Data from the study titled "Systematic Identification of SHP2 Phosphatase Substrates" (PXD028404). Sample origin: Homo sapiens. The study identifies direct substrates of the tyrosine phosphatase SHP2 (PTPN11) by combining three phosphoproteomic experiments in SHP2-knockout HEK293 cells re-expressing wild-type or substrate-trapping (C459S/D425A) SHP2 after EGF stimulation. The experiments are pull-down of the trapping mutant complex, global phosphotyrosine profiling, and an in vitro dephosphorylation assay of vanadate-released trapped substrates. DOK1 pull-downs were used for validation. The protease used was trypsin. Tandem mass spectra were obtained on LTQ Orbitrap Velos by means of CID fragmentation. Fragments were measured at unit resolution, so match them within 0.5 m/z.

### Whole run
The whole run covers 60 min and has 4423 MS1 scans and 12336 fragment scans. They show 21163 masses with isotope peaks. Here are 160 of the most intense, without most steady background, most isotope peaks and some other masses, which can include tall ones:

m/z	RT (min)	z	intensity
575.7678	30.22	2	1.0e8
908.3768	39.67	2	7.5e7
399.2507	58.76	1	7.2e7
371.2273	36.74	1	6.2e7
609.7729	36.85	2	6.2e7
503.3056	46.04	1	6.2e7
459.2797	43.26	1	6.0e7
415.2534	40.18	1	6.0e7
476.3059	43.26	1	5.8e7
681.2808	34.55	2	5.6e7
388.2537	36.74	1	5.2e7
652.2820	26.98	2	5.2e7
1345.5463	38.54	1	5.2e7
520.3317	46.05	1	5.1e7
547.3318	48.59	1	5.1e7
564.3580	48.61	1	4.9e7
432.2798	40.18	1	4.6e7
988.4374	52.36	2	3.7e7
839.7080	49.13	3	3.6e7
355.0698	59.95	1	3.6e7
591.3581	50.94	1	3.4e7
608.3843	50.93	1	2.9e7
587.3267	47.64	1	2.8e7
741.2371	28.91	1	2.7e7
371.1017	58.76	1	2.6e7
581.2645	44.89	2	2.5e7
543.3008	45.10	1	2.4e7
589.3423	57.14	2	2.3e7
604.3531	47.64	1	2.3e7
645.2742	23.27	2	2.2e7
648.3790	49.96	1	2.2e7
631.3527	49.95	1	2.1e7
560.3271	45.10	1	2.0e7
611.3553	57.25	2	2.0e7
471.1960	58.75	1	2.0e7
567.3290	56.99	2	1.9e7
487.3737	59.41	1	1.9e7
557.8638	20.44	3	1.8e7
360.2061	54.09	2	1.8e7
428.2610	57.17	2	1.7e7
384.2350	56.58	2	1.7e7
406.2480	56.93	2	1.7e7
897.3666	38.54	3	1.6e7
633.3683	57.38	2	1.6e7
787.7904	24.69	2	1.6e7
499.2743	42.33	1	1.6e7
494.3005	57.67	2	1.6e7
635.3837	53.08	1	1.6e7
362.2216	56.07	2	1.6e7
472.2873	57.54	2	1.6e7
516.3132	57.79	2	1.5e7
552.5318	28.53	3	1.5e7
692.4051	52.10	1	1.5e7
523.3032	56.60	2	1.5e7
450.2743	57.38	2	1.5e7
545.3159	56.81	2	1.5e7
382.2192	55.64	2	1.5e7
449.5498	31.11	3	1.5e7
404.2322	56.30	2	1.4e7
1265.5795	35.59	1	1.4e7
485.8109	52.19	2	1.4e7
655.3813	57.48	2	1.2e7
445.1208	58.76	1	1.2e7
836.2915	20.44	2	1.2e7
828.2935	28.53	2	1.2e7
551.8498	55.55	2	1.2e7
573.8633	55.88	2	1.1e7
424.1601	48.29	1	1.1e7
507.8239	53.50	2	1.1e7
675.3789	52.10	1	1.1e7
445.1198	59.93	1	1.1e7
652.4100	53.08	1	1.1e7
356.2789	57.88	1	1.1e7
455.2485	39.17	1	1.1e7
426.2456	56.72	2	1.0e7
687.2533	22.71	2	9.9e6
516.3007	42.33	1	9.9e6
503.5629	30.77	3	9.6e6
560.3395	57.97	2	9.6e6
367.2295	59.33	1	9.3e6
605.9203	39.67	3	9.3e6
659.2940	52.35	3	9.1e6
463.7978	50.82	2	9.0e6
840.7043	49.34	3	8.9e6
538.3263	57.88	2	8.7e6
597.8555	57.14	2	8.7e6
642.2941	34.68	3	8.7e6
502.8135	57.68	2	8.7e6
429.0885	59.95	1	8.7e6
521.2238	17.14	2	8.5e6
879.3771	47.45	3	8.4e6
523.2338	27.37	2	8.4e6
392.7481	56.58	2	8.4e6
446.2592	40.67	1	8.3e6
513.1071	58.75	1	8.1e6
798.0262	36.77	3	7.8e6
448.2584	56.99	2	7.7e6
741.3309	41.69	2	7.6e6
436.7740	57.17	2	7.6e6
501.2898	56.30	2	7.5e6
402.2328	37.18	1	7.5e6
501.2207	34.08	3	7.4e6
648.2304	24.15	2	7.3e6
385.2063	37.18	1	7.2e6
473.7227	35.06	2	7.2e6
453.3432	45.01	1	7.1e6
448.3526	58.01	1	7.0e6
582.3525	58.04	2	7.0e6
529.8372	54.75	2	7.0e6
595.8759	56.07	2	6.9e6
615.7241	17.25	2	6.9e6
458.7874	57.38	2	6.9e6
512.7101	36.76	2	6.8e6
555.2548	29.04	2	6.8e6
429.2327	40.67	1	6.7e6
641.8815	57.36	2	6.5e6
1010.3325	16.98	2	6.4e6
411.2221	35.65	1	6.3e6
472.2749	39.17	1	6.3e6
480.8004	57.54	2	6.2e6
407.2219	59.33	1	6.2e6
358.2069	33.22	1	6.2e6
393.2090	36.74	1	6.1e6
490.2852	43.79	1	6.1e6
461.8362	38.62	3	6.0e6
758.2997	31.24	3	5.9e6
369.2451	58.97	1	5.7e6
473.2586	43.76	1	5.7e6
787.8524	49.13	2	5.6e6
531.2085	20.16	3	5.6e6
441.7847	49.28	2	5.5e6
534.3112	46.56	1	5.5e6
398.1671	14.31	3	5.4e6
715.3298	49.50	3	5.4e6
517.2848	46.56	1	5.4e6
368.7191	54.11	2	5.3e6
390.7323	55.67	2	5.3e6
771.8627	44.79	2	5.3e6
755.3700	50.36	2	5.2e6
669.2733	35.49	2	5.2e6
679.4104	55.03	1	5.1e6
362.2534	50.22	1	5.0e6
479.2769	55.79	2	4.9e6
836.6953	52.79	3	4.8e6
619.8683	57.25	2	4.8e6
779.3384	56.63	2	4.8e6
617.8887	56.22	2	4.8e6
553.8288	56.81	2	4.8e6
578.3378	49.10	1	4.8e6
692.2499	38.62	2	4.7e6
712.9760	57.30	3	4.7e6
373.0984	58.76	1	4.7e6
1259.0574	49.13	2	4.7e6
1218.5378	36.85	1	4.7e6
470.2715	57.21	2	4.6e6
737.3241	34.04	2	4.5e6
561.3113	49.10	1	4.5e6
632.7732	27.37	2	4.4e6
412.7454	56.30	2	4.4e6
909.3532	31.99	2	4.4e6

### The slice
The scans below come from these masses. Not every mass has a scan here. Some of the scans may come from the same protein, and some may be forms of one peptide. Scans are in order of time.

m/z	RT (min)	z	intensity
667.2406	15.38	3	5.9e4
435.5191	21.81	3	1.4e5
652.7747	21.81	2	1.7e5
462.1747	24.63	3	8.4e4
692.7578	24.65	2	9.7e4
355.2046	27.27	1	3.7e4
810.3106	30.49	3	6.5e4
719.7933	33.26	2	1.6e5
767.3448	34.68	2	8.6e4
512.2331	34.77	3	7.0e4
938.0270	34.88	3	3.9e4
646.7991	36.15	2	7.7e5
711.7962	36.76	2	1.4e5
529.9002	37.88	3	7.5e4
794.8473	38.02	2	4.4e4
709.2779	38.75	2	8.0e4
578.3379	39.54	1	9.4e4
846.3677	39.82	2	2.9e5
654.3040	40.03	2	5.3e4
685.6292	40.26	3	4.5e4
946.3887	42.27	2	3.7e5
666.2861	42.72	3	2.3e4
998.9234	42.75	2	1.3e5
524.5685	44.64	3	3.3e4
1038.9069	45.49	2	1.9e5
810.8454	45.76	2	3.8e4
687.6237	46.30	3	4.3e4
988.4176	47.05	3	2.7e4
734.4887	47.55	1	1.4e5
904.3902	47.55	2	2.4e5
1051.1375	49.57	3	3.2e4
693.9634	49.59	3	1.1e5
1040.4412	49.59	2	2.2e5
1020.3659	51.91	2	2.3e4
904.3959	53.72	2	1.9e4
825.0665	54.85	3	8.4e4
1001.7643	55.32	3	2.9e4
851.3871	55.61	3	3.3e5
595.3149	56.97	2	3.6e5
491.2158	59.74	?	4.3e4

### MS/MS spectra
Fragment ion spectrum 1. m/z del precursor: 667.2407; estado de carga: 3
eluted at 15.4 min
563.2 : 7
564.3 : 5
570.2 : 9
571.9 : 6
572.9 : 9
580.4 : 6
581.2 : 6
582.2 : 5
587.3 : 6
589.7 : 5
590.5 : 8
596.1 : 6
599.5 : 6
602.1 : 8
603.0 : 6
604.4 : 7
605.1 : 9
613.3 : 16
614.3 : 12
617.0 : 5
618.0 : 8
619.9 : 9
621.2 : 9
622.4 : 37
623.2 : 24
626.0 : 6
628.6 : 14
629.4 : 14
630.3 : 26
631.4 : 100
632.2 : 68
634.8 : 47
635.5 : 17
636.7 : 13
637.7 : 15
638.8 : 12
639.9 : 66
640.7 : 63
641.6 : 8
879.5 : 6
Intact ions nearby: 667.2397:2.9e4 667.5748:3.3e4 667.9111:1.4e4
Best candidate: KRS[Phospho]EDES[Phospho]ETEDEEEK
Assignment confidence: 30%
Other candidates: KRSEDES[Phospho]ET[Phospho]EDEEEK (prob. 15%); KRS[Phospho]EDESET[Phospho]EDEEEK (prob. 10%); another sequence or form (prob. 45%)
The peaks do not settle the modification site.
Fragment annotation, assuming the first:
- b4, 581.2
- precursor-H3PO4^3, 634.8
- y7, 879.5

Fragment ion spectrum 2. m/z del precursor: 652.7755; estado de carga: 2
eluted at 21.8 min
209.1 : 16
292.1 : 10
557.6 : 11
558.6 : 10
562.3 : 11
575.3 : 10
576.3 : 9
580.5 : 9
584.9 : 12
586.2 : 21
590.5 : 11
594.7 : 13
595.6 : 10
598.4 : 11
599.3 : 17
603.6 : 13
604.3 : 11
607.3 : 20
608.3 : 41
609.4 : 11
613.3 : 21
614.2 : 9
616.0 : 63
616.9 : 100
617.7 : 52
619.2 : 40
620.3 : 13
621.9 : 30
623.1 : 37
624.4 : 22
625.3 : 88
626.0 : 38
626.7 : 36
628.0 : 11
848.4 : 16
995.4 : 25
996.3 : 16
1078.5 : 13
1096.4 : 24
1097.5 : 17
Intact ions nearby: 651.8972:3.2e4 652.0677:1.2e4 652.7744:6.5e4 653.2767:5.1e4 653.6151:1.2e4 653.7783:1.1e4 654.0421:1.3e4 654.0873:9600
Best candidate: AHTFSAQSGY[Phospho]R
Assignment confidence: 85%
Other candidates: AHTFSAQS[Phospho]GYR (prob. 10%)
The peaks do not settle the modification site.
Fragment annotation, assuming the first:
- b2, 209.1
- b3-H2O, 292.1
- y4, 562.3
- y10^2, 617.7
- y7, 848.4
- y8, 995.4
- y8 isotope, 996.3
- y9-H2O, 1078.5
- y9, 1096.4
- y9 isotope, 1097.5

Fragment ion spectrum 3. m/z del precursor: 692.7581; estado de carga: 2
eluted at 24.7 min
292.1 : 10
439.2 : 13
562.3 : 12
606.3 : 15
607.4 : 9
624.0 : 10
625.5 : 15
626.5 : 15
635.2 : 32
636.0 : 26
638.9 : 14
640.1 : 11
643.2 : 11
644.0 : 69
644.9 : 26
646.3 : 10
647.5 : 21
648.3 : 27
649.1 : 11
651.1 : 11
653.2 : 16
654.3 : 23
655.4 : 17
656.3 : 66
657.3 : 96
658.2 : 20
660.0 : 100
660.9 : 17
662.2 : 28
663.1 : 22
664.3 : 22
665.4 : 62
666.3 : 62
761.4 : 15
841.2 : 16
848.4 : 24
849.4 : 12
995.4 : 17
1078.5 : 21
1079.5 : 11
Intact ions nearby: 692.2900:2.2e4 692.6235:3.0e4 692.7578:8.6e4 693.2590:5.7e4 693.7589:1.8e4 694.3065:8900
Compared with scan 2, this peptide measures about 79.97 Da heavier. Recurring here: scan 2's y4, y7 and y8. Moved by the same mass, divided by the ion's charge: scan 2's y10^2 to 657.3.
Best candidate: AHT[Phospho]FSAQSGY[Phospho]R
Assignment confidence: 85%
Other candidates: AHT[Phospho]FSAQS[Phospho]GYR (prob. 10%)
The peaks do not settle the modification site.
Fragment annotation, assuming the first:
- b3-H3PO4, 292.1
- b4-H3PO4, 439.2
- y4, 562.3
- b5-H2O, 606.3
- b5, 624.0
- precursor-H3PO4^2, 644.0
- y10^2, 657.3
- y6, 761.4
- y7, 848.4
- y7 isotope, 849.4
- y8, 995.4
- y9-H3PO4, 1078.5
- y9-H3PO4 isotope, 1079.5

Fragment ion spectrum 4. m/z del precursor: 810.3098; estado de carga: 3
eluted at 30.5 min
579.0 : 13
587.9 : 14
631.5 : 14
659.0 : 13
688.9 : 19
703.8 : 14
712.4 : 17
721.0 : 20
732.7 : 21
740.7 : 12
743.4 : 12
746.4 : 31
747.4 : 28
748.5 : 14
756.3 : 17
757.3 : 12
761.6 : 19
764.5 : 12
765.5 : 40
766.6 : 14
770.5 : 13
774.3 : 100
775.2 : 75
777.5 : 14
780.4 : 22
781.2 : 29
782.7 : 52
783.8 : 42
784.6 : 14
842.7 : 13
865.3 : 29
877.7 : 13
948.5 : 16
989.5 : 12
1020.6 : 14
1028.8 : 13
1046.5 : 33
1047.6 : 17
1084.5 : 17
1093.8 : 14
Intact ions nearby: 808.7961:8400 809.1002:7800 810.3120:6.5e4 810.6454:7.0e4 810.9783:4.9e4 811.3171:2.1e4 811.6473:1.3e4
Best candidate: IYY[Phospho]SEETSSDQGNEDEEEPK
Assignment confidence: 40%
Other candidates: IY[Phospho]YSEETSSDQGNEDEEEPK (prob. 40%); IYYS[Phospho]EETSSDQGNEDEEEPK (prob. 10%)
The peaks do not settle the modification site.
Fragment annotation, assuming the first:
- y10^2, 587.9
- y5, 631.5
- y12^2, 688.9
- b12^2, 721.0
- y13^2, 732.7
- y6, 746.4
- y14^2, 782.7
- b14^2, 842.7
- b6, 865.3
- b7-H2O, 948.5
- y8, 989.5
- b17^2, 1028.8
- y9, 1046.5
- y9 isotope, 1047.6

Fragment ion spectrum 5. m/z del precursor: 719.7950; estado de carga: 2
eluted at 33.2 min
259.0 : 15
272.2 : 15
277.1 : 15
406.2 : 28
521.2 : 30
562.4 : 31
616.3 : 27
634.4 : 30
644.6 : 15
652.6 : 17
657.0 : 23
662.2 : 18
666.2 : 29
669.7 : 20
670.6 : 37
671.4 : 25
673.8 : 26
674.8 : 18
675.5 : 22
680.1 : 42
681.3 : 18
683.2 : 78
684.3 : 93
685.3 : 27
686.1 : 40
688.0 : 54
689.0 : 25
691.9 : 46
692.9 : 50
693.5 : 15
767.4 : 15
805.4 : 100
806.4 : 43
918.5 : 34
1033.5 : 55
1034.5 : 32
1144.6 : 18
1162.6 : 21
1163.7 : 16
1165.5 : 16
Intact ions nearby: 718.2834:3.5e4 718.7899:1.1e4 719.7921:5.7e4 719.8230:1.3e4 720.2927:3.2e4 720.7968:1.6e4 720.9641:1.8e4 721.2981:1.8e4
Best candidate: M[Oxidation]EEDIY[Phospho]TNLSK
Assignment confidence: 99%
Fragment annotation:
- b2-H2O, 259.0
- b2, 277.1
- b3, 406.2
- b4, 521.2
- y5, 562.4
- b5-H2O, 616.3
- b5, 634.4
- y6, 805.4
- y6 isotope, 806.4
- y7, 918.5
- y8, 1033.5
- y8 isotope, 1034.5
- y9-H2O, 1144.6
- y9, 1162.6
- y9 isotope, 1163.7

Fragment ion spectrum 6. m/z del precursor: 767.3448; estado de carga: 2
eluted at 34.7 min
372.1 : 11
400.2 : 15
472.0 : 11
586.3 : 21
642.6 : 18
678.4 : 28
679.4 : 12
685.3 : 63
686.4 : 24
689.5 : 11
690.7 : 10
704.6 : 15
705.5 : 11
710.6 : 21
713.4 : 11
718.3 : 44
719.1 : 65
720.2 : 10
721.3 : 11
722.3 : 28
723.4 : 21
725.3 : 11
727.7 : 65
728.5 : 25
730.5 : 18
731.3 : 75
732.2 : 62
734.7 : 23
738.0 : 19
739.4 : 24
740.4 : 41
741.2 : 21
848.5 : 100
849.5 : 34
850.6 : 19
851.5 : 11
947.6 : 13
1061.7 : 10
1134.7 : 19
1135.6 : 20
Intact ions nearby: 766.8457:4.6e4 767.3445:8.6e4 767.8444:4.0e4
Best candidate: RNEPNS[Phospho]YAISFR
Assignment confidence: 35%
Other candidates: RNEPNSYAIS[Phospho]FR (prob. 15%); RNEPNSY[Phospho]AISFR (prob. 10%); another sequence or form (prob. 40%)
The peaks do not settle the modification site.
Fragment annotation, assuming the first:
- a3, 372.1
- b3, 400.2
- y11^2, 689.5
- precursor-H3PO4^2, 718.3
- y6-NH3, 739.4
- y9, 1134.7

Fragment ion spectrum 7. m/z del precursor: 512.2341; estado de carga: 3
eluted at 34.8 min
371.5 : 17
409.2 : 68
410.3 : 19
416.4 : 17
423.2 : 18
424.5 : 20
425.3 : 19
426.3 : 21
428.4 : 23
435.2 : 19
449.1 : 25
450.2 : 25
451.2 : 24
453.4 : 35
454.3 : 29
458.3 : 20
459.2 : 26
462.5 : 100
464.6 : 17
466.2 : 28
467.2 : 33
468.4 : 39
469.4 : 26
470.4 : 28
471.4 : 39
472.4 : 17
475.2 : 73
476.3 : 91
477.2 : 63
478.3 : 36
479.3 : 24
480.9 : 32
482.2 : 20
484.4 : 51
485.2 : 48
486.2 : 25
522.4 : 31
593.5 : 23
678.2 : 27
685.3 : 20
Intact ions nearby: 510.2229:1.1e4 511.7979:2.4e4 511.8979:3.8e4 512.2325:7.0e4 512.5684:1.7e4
Best candidate: no reliable match

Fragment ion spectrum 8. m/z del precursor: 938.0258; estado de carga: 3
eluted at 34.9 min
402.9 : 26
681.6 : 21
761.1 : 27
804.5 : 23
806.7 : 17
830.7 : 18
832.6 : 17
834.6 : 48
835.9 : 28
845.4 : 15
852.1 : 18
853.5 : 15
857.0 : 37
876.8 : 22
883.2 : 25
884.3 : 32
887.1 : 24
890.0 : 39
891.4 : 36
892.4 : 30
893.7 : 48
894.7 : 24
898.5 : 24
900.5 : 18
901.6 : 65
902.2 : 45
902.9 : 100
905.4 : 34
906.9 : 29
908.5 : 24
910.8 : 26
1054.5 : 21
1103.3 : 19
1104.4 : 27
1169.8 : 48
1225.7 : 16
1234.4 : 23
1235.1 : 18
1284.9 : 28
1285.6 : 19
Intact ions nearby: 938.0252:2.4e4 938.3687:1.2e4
Best candidate: NETEDQ[Deamidated]Y[Phospho]ALM[Oxidation]EDEDDLPHHEER
Assignment confidence: 35%
Other candidates: NETEDQY[Phospho]ALM[Oxidation]EDEDDLPHHEER isolated at M+1 (prob. 25%); N[Deamidated]ETEDQY[Phospho]ALM[Oxidation]EDEDDLPHHEER (prob. 10%); another sequence or form (prob. 30%)
The extra dalton could be deamidation or an isotope peak.
Fragment annotation, assuming the first:
- y6^2, 402.9
- y12^2, 761.1
- y6, 804.5
- y13^2, 834.6
- y20^3, 857.0
- y7-NH3 or y21^3, 900.5
- y18^2, 1169.8
- y19-H2O^2, 1225.7
- y19^2, 1234.4
- y20^2, 1284.9

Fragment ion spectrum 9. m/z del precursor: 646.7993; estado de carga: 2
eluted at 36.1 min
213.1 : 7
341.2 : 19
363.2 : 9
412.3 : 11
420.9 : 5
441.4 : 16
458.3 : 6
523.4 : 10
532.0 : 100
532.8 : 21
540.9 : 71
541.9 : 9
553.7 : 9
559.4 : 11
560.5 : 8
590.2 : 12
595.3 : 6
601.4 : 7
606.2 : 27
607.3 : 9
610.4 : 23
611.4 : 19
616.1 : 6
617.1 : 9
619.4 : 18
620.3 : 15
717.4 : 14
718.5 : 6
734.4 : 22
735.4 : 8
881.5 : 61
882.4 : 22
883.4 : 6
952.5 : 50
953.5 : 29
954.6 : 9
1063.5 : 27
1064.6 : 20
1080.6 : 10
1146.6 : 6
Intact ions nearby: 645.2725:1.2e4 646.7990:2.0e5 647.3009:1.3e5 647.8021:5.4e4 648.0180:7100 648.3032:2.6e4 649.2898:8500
Best candidate: LVQAFQY[Phospho]TDK
Assignment confidence: 99%
Fragment annotation:
- b2, 213.1
- b3, 341.2
- y3, 363.2
- b4, 412.3
- y6^2, 441.4
- y8-H2O^2, 532.0
- y8^2, 540.9
- b5, 559.4
- y9^2, 590.2
- y4, 606.2
- y4 isotope, 607.3
- y5, 734.4
- y5 isotope, 735.4
- y6, 881.5
- y6 isotope, 882.4
- y7, 952.5
- y7 isotope, 953.5
- y8-NH3, 1063.5
- y8-NH3 isotope, 1064.6
- y8, 1080.6
- b9, 1146.6

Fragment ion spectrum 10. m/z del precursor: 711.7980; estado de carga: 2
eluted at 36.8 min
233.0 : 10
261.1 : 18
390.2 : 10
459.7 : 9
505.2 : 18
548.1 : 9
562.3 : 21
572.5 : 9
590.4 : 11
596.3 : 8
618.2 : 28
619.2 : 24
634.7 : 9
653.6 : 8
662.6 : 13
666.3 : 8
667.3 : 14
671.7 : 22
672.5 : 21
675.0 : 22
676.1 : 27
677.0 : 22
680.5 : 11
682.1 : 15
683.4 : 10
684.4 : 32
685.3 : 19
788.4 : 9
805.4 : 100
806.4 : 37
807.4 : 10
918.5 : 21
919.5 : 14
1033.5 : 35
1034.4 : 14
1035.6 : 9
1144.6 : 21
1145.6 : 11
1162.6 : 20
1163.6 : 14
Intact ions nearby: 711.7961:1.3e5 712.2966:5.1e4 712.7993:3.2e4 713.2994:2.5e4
Compared with scan 5, this peptide measures about 15.99 Da lighter. Shared peaks include scan 5's y5, y6, y7, y8 and y9. Moved by the same mass: that scan's b2 to 261.1, b3 to 390.2, b4 to 505.2, b5 to 618.2.
Best candidate: MEEDIY[Phospho]TNLSK
Assignment confidence: 99%
Fragment annotation:
- a2, 233.0
- b2, 261.1
- b3, 390.2
- y7^2, 459.7
- b4, 505.2
- y5, 562.3
- b5, 618.2
- y6-NH3, 788.4
- y6, 805.4
- y6 isotope, 806.4
- y7, 918.5
- y7 isotope, 919.5
- y8, 1033.5
- y8 isotope, 1034.4
- y9, 1162.6
- y9 isotope, 1163.6

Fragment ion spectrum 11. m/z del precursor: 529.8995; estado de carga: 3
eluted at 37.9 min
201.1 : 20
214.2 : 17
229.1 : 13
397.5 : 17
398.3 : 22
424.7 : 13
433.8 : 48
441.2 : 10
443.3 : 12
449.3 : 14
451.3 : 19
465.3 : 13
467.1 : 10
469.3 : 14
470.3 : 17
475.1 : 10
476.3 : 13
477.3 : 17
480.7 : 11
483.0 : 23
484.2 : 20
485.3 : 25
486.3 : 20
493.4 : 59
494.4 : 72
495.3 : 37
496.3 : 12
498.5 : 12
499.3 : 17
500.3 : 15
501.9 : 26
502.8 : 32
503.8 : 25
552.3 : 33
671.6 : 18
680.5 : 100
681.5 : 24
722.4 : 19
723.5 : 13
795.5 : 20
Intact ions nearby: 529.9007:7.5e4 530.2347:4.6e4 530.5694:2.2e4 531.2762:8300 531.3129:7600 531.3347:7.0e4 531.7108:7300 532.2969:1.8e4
Best candidate: DIVHSGLAY[Phospho]TM[Oxidation]ER
Assignment confidence: 98%
Fragment annotation:
- a2, 201.1
- b2, 229.1
- b8^2, 397.5
- y5^2, 398.3
- y6^2, 433.8
- y3, 451.3
- b4, 465.3
- y4 or b5, 552.3
- y11^2, 680.5
- b7, 722.4
- y5, 795.5

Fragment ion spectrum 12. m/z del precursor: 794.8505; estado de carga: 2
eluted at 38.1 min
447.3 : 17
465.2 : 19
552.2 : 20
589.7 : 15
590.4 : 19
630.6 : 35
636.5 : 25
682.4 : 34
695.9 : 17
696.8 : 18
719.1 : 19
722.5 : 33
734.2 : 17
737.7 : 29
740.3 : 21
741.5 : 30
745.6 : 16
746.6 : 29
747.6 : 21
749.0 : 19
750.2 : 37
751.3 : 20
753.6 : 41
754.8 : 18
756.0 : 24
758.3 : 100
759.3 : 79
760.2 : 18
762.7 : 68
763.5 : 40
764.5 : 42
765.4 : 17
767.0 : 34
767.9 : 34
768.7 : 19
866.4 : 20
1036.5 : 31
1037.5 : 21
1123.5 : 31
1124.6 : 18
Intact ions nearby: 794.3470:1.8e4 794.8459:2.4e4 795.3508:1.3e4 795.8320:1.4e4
Best candidate: DIVHSGLAY[Phospho]TM[Oxidation]ER isolated at M+1
Assignment confidence: 40%
Other candidates: DIVHSGLAYT[Phospho]M[Oxidation]ER isolated at M+1 (prob. 20%); another sequence or form (prob. 40%)
The peaks do not settle the modification site.
Fragment annotation, assuming the first:
- b4-H2O, 447.3
- b4, 465.2
- y4 or b5, 552.2
- b7, 722.5
- y6, 866.4
- y8 or b9, 1036.5
- y9, 1123.5
- y9 isotope, 1124.6

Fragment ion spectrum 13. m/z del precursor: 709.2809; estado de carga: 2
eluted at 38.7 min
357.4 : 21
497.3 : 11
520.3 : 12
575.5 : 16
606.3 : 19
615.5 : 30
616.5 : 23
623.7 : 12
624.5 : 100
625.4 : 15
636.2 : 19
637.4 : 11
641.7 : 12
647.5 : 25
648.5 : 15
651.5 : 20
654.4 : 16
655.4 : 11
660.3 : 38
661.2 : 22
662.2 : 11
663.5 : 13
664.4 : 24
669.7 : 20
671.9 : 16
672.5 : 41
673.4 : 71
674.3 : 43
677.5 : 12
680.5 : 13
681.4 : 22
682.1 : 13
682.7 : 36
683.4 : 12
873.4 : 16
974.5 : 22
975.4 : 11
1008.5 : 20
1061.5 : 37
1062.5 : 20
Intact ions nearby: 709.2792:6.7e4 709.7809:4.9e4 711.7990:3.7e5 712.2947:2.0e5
Best candidate: GLWSTDS[Phospho]AEEDK
Assignment confidence: 90%
Other candidates: GLWST[Phospho]DSAEEDK (prob. 5%)
The peaks do not settle the modification site.
Fragment annotation, assuming the first:
- b3, 357.4
- y4, 520.3
- y10-H3PO4^2, 575.5
- y10^2, 624.5
- precursor-H3PO4^2, 660.3
- y7, 873.4
- y8, 974.5
- y8 isotope, 975.4
- y9, 1061.5
- y9 isotope, 1062.5

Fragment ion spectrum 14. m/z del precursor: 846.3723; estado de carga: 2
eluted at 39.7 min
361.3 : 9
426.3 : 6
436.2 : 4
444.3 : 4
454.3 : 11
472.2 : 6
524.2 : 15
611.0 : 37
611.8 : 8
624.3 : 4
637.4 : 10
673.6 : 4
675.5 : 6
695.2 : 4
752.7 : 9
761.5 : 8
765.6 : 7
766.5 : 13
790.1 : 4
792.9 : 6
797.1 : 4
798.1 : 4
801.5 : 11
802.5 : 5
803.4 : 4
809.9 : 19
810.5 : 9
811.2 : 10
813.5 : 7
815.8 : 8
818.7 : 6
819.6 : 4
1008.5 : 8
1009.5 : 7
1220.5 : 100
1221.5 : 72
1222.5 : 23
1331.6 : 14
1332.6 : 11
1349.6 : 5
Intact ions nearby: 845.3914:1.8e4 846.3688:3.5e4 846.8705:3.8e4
Best candidate: IGTAEPDY[Phospho]GALYEGR
Assignment confidence: 99%
Fragment annotation:
- y3, 361.3
- a5, 444.3
- b5-H2O, 454.3
- b5, 472.2
- y4, 524.2
- y10^2, 611.0
- y5, 637.4
- y11^2, 675.5
- y13-H2O^2, 752.7
- y13^2, 761.5
- y7, 765.6
- y14^2, 790.1
- y8, 1008.5
- y10, 1220.5
- y10 isotope, 1221.5
- b12, 1331.6
- y11, 1349.6

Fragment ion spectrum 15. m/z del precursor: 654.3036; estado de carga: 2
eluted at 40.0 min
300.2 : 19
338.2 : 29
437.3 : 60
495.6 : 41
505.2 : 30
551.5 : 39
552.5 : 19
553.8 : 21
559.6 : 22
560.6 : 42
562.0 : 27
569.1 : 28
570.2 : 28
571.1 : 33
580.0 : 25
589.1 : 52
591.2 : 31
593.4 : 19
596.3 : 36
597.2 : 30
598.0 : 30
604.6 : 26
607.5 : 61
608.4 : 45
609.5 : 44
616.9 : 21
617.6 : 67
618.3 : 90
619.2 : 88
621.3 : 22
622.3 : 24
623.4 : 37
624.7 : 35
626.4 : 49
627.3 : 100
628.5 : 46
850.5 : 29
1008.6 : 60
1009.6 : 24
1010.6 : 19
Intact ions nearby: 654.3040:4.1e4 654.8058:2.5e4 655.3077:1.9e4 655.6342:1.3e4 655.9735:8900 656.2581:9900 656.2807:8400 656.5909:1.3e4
Best candidate: IGEGTY[Phospho]GIVYR
Assignment confidence: 95%
Fragment annotation:
- b3, 300.2
- y2, 338.2
- y3, 437.3
- y10^2, 598.0
- y5, 607.5
- y6, 850.5
- y8, 1008.6
- y8 isotope, 1009.6

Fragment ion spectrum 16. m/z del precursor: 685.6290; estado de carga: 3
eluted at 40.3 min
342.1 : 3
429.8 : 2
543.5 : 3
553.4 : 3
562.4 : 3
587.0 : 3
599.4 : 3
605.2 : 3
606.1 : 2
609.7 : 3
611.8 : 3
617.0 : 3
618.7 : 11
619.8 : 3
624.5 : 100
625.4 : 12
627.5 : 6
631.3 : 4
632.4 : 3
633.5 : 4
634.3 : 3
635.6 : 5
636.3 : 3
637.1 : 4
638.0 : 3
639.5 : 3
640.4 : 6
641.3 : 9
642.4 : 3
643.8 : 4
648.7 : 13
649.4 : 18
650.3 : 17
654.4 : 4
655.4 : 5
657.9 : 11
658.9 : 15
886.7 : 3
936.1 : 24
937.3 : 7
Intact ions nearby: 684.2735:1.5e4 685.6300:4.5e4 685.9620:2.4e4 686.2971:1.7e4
Best candidate: unidentified

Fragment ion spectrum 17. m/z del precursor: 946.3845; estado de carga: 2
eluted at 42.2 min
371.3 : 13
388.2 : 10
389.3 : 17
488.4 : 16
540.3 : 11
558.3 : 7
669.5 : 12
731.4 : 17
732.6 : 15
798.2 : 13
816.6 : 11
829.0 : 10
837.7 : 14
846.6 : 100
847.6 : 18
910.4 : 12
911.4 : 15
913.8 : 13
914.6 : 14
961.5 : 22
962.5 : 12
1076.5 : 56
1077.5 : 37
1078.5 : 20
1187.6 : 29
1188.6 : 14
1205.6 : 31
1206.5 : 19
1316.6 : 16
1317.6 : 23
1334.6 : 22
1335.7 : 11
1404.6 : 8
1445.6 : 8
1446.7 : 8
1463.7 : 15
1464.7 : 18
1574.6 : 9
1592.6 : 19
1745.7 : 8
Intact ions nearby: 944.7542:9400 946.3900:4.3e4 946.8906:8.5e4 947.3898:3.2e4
Best candidate: SIVEEEEDDDY[Phospho]VELK
Assignment confidence: 99%
Fragment annotation:
- y3-H2O, 371.3
- y3, 389.3
- y4, 488.4
- b5-H2O, 540.3
- b5, 558.3
- b6-H2O, 669.5
- y5, 731.4
- b7, 816.6
- y6 or y13^2, 846.6
- y7, 961.5
- y7 isotope, 962.5
- y8, 1076.5
- y8 isotope, 1077.5
- y9-H2O, 1187.6
- y9-H2O isotope, 1188.6
- y9, 1205.6
- y9 isotope, 1206.5
- y10-H2O, 1316.6
- y10-NH3, 1317.6
- y10, 1334.6
- y10 isotope, 1335.7
- b11, 1404.6
- y11-H2O, 1445.6
- y11-H2O isotope, 1446.7
- y11, 1463.7
- y12-H2O, 1574.6
- y12, 1592.6
- b14, 1745.7

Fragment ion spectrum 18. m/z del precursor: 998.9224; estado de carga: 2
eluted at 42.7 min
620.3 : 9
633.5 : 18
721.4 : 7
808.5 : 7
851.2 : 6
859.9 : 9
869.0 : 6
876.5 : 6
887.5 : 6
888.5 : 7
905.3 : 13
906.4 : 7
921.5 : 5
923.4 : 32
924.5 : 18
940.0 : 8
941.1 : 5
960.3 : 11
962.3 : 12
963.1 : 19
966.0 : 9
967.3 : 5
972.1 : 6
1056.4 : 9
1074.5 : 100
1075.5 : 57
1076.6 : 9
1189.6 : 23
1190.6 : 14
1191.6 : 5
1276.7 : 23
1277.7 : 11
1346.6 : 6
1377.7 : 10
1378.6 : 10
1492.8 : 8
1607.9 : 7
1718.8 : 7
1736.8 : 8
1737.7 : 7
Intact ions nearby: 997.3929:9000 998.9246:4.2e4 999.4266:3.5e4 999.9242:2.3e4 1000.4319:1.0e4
Best candidate: FLEDDTSDPTY[Phospho]TSALGGK
Assignment confidence: 98%
Fragment annotation:
- b5, 620.3
- y7, 633.5
- b6, 721.4
- b7, 808.5
- y16^2, 869.0
- y8, 876.5
- b8, 923.4
- b8 isotope, 924.5
- y10, 1074.5
- y10 isotope, 1075.5
- y11, 1189.6
- y11 isotope, 1190.6
- y12, 1276.7
- y12 isotope, 1277.7
- b11-H2O, 1346.6
- y13, 1377.7
- y13 isotope, 1378.6
- y14, 1492.8
- y15, 1607.9

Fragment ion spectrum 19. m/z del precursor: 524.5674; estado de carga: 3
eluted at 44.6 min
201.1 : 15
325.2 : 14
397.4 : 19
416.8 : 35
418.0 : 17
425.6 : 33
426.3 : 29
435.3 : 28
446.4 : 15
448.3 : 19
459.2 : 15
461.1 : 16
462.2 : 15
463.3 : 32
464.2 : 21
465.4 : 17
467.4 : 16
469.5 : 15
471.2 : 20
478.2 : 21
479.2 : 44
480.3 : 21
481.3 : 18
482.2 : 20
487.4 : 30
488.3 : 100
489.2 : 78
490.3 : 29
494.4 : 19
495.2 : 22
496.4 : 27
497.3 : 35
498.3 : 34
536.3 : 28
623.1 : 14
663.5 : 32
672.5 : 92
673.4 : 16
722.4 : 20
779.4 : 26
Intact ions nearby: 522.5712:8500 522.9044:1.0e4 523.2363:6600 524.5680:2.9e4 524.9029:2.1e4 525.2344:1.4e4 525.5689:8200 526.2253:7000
Compared with scan 11, the neutral mass is about 16.00 Da lighter. Recurring here: scan 11's b7 and b8^2. Shifted by that mass, divided by the ion's charge: scan 11's y3 to 435.3, y5 to 779.4, y6^2 to 425.6, y11^2 to 672.5.
Best candidate: DIVHSGLAY[Phospho]TMER
Assignment confidence: 99%
Fragment annotation:
- a2, 201.1
- b8^2, 397.4
- y6^2, 425.6
- y3, 435.3
- y7^2, 482.2
- y4, 536.3
- y10^2, 623.1
- y11^2, 672.5
- b7, 722.4
- y5, 779.4

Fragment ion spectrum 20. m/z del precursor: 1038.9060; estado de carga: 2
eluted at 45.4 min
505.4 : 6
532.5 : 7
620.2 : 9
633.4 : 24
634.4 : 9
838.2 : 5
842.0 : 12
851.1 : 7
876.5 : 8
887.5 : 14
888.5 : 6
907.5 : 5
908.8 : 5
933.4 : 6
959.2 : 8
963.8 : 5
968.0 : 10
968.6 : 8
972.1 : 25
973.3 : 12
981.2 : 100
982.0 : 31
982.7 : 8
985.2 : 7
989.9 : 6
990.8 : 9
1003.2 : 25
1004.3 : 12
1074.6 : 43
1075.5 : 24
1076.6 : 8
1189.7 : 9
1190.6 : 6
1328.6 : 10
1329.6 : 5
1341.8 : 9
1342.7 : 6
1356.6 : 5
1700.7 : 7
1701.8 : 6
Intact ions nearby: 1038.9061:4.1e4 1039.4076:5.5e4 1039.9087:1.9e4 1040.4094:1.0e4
Relative to scan 18, the neutral mass is about 79.97 Da heavier. Shared peaks include that scan's b5, y7, y8, y10 and y11. Shifted by that mass: scan 18's b8 to 1003.2, y12 to 1356.6.
Best candidate: FLEDDTS[Phospho]DPTY[Phospho]TSALGGK
Assignment confidence: 65%
Other candidates: FLEDDT[Phospho]SDPTY[Phospho]TSALGGK (prob. 30%)
The peaks do not settle the modification site.
Fragment annotation, assuming the first:
- b4, 505.4
- y6, 532.5
- b5, 620.2
- y7, 633.4
- y7 isotope, 634.4
- y8, 876.5
- b8-H2O, 985.2
- b8, 1003.2
- b8 isotope, 1004.3
- y10, 1074.6
- y10 isotope, 1075.5
- y11, 1189.7
- y11 isotope, 1190.6
- y12, 1356.6

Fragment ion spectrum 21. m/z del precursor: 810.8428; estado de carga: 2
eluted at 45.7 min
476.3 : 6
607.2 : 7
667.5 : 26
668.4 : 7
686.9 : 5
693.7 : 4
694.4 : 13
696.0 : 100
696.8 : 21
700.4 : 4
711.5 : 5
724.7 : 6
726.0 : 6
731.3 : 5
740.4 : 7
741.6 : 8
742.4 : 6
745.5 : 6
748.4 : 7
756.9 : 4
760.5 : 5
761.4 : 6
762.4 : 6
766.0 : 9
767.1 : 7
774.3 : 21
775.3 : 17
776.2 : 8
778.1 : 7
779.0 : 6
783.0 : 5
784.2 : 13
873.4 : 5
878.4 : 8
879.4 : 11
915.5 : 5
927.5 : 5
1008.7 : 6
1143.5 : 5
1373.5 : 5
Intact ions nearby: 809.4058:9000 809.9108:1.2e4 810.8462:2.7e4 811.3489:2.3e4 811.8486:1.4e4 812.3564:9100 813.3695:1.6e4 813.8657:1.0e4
Best candidate: TEGPY[Phospho]GEISMLDTK
Assignment confidence: 98%
Fragment annotation:
- y4, 476.3
- y5, 607.2
- y11^2, 667.5
- y6, 694.4
- y12^2, 696.0
- y13^2, 760.5
- b8, 927.5

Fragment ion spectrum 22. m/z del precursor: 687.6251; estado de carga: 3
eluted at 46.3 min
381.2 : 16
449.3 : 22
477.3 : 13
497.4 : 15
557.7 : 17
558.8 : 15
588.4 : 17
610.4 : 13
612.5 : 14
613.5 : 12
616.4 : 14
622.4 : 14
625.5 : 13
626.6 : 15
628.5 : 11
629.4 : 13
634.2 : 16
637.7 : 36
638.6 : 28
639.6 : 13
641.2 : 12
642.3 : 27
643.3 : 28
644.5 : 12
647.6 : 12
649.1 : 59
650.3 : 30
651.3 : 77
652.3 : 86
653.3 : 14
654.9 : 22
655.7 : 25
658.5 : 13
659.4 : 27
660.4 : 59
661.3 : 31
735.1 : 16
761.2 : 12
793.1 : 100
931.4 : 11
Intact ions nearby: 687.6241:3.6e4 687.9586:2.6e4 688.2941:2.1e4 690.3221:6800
Best candidate: ISYIPDEEVSS[Phospho]PS[Phospho]PPQR
Assignment confidence: 50%
Other candidates: ISYIPDEEVS[Phospho]SPS[Phospho]PPQR (prob. 40%); another sequence or form (prob. 10%)
The peaks do not settle the modification site.
Fragment annotation, assuming the first:
- y6^2, 381.2
- b4, 477.3
- y4, 497.4
- y9^2, 557.7
- y10^2, 622.4
- y6, 761.2
- y13^2, 793.1
- y15^2, 931.4

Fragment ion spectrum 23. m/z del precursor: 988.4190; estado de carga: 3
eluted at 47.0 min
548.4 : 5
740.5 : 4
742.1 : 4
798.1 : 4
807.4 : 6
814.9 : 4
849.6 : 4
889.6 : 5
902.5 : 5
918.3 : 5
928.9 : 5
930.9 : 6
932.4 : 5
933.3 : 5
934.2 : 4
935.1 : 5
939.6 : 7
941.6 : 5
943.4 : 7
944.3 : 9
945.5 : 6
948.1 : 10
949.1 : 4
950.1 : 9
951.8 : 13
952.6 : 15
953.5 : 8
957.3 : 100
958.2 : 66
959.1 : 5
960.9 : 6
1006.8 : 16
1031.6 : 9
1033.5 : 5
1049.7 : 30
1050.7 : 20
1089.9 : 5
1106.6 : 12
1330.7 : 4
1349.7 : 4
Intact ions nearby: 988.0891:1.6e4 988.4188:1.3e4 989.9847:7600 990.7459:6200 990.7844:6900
Best candidate: LAEGSAYEEVPTSM[Oxidation]MY[Phospho]SENDISNSIK isolated at M+2
Assignment confidence: 30%
Other candidates: LAEGSAYEEVPTSMM[Oxidation]Y[Phospho]SENDISNSIK isolated at M+2 (prob. 20%); another sequence or form (prob. 50%)
The peaks do not settle the modification site.
Fragment annotation, assuming the first:
- y5, 548.4
- b9-H2O, 932.4
- y16-H2O^2, 948.1
- y16^2, 957.3
- y17^2, 1006.8
- b10-H2O, 1031.6
- b10, 1049.7
- b10 isotope, 1050.7
- y10, 1106.6
- y11, 1349.7

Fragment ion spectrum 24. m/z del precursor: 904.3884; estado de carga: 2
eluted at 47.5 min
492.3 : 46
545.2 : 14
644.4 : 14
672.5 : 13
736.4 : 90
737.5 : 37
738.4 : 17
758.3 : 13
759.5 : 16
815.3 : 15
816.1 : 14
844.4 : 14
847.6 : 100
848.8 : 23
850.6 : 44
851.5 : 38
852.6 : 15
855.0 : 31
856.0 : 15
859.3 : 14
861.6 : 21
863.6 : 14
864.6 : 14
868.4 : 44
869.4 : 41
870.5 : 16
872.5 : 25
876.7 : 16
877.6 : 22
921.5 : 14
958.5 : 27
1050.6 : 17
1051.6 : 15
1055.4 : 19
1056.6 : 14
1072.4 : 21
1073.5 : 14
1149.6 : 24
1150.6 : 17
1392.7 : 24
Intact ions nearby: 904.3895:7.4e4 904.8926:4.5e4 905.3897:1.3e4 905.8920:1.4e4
Best candidate: NPGFY[Phospho]VEANPM[Oxidation]PTFK
Assignment confidence: 99%
Fragment annotation:
- y4, 492.3
- y6, 736.4
- y6 isotope, 737.5
- b6, 758.3
- y14^2, 847.6
- y7, 850.6
- y8, 921.5
- b8, 958.5
- y9, 1050.6
- b9-NH3, 1055.4
- b9, 1072.4
- b9 isotope, 1073.5
- y10, 1149.6
- y10 isotope, 1150.6
- y11, 1392.7

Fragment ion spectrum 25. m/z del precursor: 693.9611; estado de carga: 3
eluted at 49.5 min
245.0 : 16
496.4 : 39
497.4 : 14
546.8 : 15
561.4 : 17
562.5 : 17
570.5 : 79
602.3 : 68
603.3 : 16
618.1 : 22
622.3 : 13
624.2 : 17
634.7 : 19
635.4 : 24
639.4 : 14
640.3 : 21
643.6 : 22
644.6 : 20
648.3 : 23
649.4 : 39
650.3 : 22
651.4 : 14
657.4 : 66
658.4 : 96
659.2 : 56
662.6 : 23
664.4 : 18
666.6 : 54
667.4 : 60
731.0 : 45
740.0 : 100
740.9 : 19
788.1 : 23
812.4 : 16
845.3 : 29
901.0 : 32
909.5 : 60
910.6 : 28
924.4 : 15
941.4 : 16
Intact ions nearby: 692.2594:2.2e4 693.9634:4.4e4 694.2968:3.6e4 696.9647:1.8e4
Best candidate: DEENNPLETEY[Phospho]GLSVYK
Assignment confidence: 85%
Other candidates: another sequence or form (prob. 15%)
Fragment annotation:
- b2 or b4^2, 245.0
- y4, 496.4
- y4 isotope, 497.4
- y9-H2O^2, 561.4
- y9^2, 570.5
- b5, 602.3
- b5 isotope, 603.3
- y6, 666.6
- y12^2, 740.0
- y13-H2O^2, 788.1
- b7, 812.4
- y7, 909.5
- y7 isotope, 910.6
- b8, 941.4

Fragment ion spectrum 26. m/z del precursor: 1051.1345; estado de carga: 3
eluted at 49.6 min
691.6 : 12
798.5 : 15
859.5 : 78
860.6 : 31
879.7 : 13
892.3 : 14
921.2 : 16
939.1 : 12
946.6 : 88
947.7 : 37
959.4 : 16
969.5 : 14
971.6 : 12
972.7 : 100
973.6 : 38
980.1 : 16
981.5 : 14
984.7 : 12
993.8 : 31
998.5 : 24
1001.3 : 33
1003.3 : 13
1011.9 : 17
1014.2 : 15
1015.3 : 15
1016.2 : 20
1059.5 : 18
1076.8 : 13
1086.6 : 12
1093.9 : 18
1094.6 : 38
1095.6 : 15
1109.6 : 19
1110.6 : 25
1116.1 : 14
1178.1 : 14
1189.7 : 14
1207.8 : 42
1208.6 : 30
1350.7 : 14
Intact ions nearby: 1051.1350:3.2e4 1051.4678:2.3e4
Best candidate: VEGS[Phospho]PTEEANLPTELQDNSLSPAASEAGEK isolated at M+1
Assignment confidence: 40%
Other candidates: VEGSPT[Phospho]EEAN[Deamidated]LPTELQDNSLSPAASEAGEK (prob. 5%); VEGSPT[Phospho]EEANLPTELQDN[Deamidated]SLSPAASEAGEK (prob. 5%); another sequence or form (prob. 50%)
Fragment annotation, assuming the first:
- y7, 691.6
- y9, 859.5
- y9 isotope, 860.6
- b16-H2O^2, 879.7
- y10, 946.6
- y10 isotope, 947.7
- y19^2, 972.7
- b18^2, 1003.3
- y11, 1059.5
- b10, 1094.6
- b10 isotope, 1095.6
- b11-H3PO4, 1109.6
- b11-H2O, 1189.7
- b11, 1207.8
- b11 isotope, 1208.6

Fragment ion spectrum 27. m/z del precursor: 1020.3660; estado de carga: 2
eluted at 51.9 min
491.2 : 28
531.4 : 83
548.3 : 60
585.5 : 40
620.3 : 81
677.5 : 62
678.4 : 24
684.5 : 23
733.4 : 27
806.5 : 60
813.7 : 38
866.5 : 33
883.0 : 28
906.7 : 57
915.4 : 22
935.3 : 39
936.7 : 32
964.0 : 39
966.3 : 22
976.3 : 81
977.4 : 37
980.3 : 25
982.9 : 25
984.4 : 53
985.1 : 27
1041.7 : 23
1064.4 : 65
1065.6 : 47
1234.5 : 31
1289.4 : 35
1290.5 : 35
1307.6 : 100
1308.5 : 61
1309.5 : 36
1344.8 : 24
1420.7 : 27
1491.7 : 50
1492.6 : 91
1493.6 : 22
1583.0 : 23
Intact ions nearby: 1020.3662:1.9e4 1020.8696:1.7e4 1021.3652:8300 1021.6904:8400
Best candidate: [Acetyl]-ADFDEIY[Phospho]EEEEDEER
Assignment confidence: 99%
Fragment annotation:
- b4, 491.2
- y4, 548.3
- b5, 620.3
- y5, 677.5
- y5 isotope, 678.4
- b6, 733.4
- y6, 806.5
- y13^2, 906.7
- y7, 935.3
- y14^2, 964.0
- b7, 976.3
- b7 isotope, 977.4
- y8, 1064.4
- y8 isotope, 1065.6
- b9, 1234.5
- y9, 1307.6
- y9 isotope, 1308.5
- y10, 1420.7
- b11, 1492.6
- b11 isotope, 1493.6

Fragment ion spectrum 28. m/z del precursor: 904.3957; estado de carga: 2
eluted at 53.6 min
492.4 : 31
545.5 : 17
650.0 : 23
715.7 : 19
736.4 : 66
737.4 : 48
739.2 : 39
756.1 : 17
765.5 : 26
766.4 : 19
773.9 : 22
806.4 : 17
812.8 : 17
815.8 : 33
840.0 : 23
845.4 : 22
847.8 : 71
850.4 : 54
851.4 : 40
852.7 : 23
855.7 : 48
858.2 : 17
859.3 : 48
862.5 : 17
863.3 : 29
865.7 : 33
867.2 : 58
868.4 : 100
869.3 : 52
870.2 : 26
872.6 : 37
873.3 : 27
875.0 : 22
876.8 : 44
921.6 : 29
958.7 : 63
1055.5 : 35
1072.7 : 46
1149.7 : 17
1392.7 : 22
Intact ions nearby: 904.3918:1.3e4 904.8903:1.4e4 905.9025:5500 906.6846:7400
Same precursor as scan 24, but 6 min later. The peaks in common include scan 24's b9, y4, y6, y7, y8, y10, y11 and y14^2.
Best candidate: NPGFY[Phospho]VEANPM[Oxidation]PTFK
Assignment confidence: 99%
Fragment annotation:
- y4, 492.4
- y6, 736.4
- y14^2, 847.8
- y7, 850.4
- y8, 921.6
- b8, 958.7
- b9, 1072.7
- y10, 1149.7
- y11, 1392.7

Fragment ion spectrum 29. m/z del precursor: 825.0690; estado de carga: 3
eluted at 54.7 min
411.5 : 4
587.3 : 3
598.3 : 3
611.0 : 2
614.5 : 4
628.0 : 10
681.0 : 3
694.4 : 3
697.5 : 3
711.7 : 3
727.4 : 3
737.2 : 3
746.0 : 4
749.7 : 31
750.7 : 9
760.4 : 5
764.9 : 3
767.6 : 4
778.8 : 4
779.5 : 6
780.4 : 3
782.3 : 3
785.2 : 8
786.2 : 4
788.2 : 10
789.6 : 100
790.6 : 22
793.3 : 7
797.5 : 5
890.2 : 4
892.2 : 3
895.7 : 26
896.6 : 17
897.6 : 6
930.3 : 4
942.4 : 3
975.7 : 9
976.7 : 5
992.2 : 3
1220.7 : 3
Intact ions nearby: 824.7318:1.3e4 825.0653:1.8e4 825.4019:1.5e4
Best candidate: unknown

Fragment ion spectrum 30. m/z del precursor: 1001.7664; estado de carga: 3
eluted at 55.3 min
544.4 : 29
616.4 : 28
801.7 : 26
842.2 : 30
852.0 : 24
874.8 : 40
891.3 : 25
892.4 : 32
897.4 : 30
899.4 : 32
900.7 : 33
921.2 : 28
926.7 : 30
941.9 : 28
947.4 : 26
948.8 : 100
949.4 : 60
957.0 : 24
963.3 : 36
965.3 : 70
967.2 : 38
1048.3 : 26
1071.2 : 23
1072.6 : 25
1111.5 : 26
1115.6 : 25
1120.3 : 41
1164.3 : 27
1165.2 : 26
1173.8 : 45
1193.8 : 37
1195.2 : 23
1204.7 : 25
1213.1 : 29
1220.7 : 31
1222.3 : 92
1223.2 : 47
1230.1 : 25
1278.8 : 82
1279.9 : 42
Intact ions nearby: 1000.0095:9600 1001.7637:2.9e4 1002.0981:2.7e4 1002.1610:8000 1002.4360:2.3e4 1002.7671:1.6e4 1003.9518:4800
Best candidate: YNAVLGFGALTPTS[Phospho]PQSSHPDS[Phospho]PENEK
Assignment confidence: 50%
Other candidates: YNAVLGFGALTPTS[Phospho]PQSS[Phospho]HPDSPENEK (prob. 10%); YNAVLGFGALTPTS[Phospho]PQS[Phospho]SHPDSPENEK (prob. 5%); YNAVLGFGALTPT[Phospho]SPQSSHPDS[Phospho]PENEK (prob. 5%); another sequence or form (prob. 30%)
The peaks do not settle the modification site.
Fragment annotation, assuming the first:
- b5-NH3, 544.4
- y5, 616.4
- y15-H2O^2, 891.3
- y8-H3PO4, 897.4
- y15^2, 900.7
- y16^2, 948.8
- y20-H3PO4^2, 1071.2
- y20^2, 1120.3
- y21^2, 1193.8
- b12, 1204.7
- y22-H2O^2, 1213.1
- y22^2, 1222.3
- y23^2, 1278.8

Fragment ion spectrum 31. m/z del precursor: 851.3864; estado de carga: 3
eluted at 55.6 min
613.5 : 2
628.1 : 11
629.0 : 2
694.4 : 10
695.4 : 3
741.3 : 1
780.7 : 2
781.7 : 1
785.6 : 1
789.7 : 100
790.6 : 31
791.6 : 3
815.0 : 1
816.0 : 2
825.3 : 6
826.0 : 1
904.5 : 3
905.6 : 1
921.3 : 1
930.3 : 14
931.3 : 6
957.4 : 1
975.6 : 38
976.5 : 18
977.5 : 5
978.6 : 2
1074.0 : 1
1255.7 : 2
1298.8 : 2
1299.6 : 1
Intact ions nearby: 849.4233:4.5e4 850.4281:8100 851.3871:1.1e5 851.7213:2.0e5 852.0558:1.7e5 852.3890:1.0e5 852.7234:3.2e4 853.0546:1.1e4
Best candidate: HEY[Phospho]ALPLAPPEPEY[Phospho]ATPIVER
Assignment confidence: 75%
Other candidates: HEY[Phospho]ALPLAPPEPEYAT[Phospho]PIVER (prob. 15%)
The peaks do not settle the modification site.
Fragment annotation, assuming the first:
- y5, 613.5
- y10^2, 628.1
- b5, 694.4
- b5 isotope, 695.4
- y13^2, 789.7
- y14^2, 825.3
- b7, 904.5
- b7 isotope, 905.6
- y16^2, 930.3
- b8, 975.6
- b8 isotope, 976.5

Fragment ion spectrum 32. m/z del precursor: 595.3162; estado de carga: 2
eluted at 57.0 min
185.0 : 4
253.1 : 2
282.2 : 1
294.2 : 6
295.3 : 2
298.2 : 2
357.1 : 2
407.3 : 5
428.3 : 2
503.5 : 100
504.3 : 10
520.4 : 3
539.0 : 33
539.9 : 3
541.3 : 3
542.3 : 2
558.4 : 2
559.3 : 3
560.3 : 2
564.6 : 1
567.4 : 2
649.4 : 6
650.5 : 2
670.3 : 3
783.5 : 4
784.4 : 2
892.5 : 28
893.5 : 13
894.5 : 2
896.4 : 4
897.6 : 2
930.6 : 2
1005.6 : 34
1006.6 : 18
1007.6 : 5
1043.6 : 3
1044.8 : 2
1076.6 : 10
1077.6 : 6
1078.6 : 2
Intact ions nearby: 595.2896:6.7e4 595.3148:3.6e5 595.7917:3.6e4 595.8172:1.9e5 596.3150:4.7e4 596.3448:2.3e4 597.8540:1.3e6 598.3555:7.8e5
Best candidate: IAIY[Phospho]ELLFK
Assignment confidence: 99%
Fragment annotation:
- b2, 185.0
- y2, 294.2
- b3, 298.2
- y3, 407.3
- y7^2, 503.5
- y4, 520.4
- y8^2, 539.0
- b4, 541.3
- y5, 649.4
- y5 isotope, 650.5
- b5, 670.3
- b6, 783.5
- b6 isotope, 784.4
- y6, 892.5
- y6 isotope, 893.5
- b7, 896.4
- b7 isotope, 897.6
- y7, 1005.6
- y7 isotope, 1006.6
- b8, 1043.6
- y8, 1076.6
- y8 isotope, 1077.6

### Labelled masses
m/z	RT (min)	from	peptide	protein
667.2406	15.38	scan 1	KRS[Phospho]EDES[Phospho]ETEDEEEK (only a guess)	MCM3, if the peptide is right
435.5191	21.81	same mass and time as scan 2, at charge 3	AHTFSAQSGY[Phospho]R (site uncertain)	DCBLD1
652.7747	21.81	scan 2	AHTFSAQSGY[Phospho]R (site uncertain)	DCBLD1
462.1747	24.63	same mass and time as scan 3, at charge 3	AHT[Phospho]FSAQSGY[Phospho]R (site uncertain)	DCBLD1
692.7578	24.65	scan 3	AHT[Phospho]FSAQSGY[Phospho]R (site uncertain)	DCBLD1
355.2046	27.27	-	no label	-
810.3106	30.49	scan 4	IYY[Phospho]SEETSSDQGNEDEEEPK (site uncertain)	PLCG1
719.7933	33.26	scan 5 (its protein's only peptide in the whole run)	M[Oxidation]EEDIY[Phospho]TNLSK	SYNE2 (rests on one peptide)
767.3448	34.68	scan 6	RNEPNS[Phospho]YAISFR (only a guess)	PLCG1, if the peptide is right
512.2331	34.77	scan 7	no label	-
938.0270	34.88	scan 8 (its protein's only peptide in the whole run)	NETEDQ[Deamidated]Y[Phospho]ALM[Oxidation]EDEDDLPHHEER (only a guess)	PIK3R2, if the peptide is right (rests on one peptide)
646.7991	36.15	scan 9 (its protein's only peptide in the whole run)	LVQAFQY[Phospho]TDK	PRDX4 (rests on one peptide)
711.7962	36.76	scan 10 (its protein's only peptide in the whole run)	MEEDIY[Phospho]TNLSK	SYNE2 (rests on one peptide)
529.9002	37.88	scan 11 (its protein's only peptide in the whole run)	DIVHSGLAY[Phospho]TM[Oxidation]ER	GLUD1 (rests on one peptide)
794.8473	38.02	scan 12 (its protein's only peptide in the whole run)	DIVHSGLAY[Phospho]TM[Oxidation]ER isolated at M+1 (only a guess)	GLUD1, if the peptide is right (rests on one peptide)
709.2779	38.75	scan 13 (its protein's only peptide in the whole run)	GLWSTDS[Phospho]AEEDK (site uncertain)	MPHOSPH8 (rests on one peptide)
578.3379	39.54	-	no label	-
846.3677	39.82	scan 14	IGTAEPDY[Phospho]GALYEGR	PLCG1
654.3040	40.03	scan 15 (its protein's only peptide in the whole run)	IGEGTY[Phospho]GIVYR	CDK10 (rests on one peptide)
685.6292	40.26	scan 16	no label	-
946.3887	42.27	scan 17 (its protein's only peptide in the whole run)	SIVEEEEDDDY[Phospho]VELK	LRBA (rests on one peptide)
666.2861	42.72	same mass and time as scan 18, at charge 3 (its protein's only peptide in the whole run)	FLEDDTSDPTY[Phospho]TSALGGK	EPHB2 (rests on one peptide)
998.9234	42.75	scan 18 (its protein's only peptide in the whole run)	FLEDDTSDPTY[Phospho]TSALGGK	EPHB2 (rests on one peptide)
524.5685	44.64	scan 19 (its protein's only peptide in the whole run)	DIVHSGLAY[Phospho]TMER	GLUD1 (rests on one peptide)
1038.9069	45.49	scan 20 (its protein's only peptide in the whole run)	FLEDDTS[Phospho]DPTY[Phospho]TSALGGK (site uncertain)	EPHB2 (rests on one peptide)
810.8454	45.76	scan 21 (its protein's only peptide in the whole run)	TEGPY[Phospho]GEISMLDTK	SVIL (rests on one peptide)
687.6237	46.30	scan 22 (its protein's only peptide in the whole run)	ISYIPDEEVSS[Phospho]PS[Phospho]PPQR (site uncertain)	IGF2BP2 (rests on one peptide)
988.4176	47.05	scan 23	LAEGSAYEEVPTSM[Oxidation]MY[Phospho]SENDISNSIK isolated at M+2 (only a guess)	PLCG1, if the peptide is right
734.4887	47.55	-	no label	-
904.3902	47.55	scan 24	NPGFY[Phospho]VEANPM[Oxidation]PTFK	PLCG1
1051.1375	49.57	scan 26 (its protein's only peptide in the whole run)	VEGS[Phospho]PTEEANLPTELQDNSLSPAASEAGEK isolated at M+1 (only a guess)	LRBA, if the peptide is right (rests on one peptide)
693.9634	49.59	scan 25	DEENNPLETEY[Phospho]GLSVYK	MCM3
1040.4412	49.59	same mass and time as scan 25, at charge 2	DEENNPLETEY[Phospho]GLSVYK	MCM3
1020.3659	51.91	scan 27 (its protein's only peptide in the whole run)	[Acetyl]-ADFDEIY[Phospho]EEEEDEER	CHIC2 (rests on one peptide)
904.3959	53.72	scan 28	NPGFY[Phospho]VEANPM[Oxidation]PTFK	PLCG1
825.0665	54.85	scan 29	no label	-
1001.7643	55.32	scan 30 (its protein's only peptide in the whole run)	YNAVLGFGALTPTS[Phospho]PQSSHPDS[Phospho]PENEK (only a guess)	PHF21A, if the peptide is right (rests on one peptide)
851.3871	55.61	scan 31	HEY[Phospho]ALPLAPPEPEY[Phospho]ATPIVER (site uncertain)	DCBLD1
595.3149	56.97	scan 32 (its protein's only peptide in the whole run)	IAIY[Phospho]ELLFK	RPS10 (rests on one peptide)
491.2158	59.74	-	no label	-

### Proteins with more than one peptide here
- Scans 2, 3 and 31: 2 peptides of Discoidin, CUB and LCCL domain-containing protein 1 (DCBLD1, Q8N8Z6). These scans cover residues 587-607 and 612-622 of its 715 residues.
- Scans 4, 14, 24 and 28: 3 peptides of 1-phosphatidylinositol 4,5-bisphosphate phosphodiesterase gamma-1 (PLCG1, P19174). These scans cover residues 517-536 and 764-793 of its 1290 residues. Scans 6 and 23 may belong here too.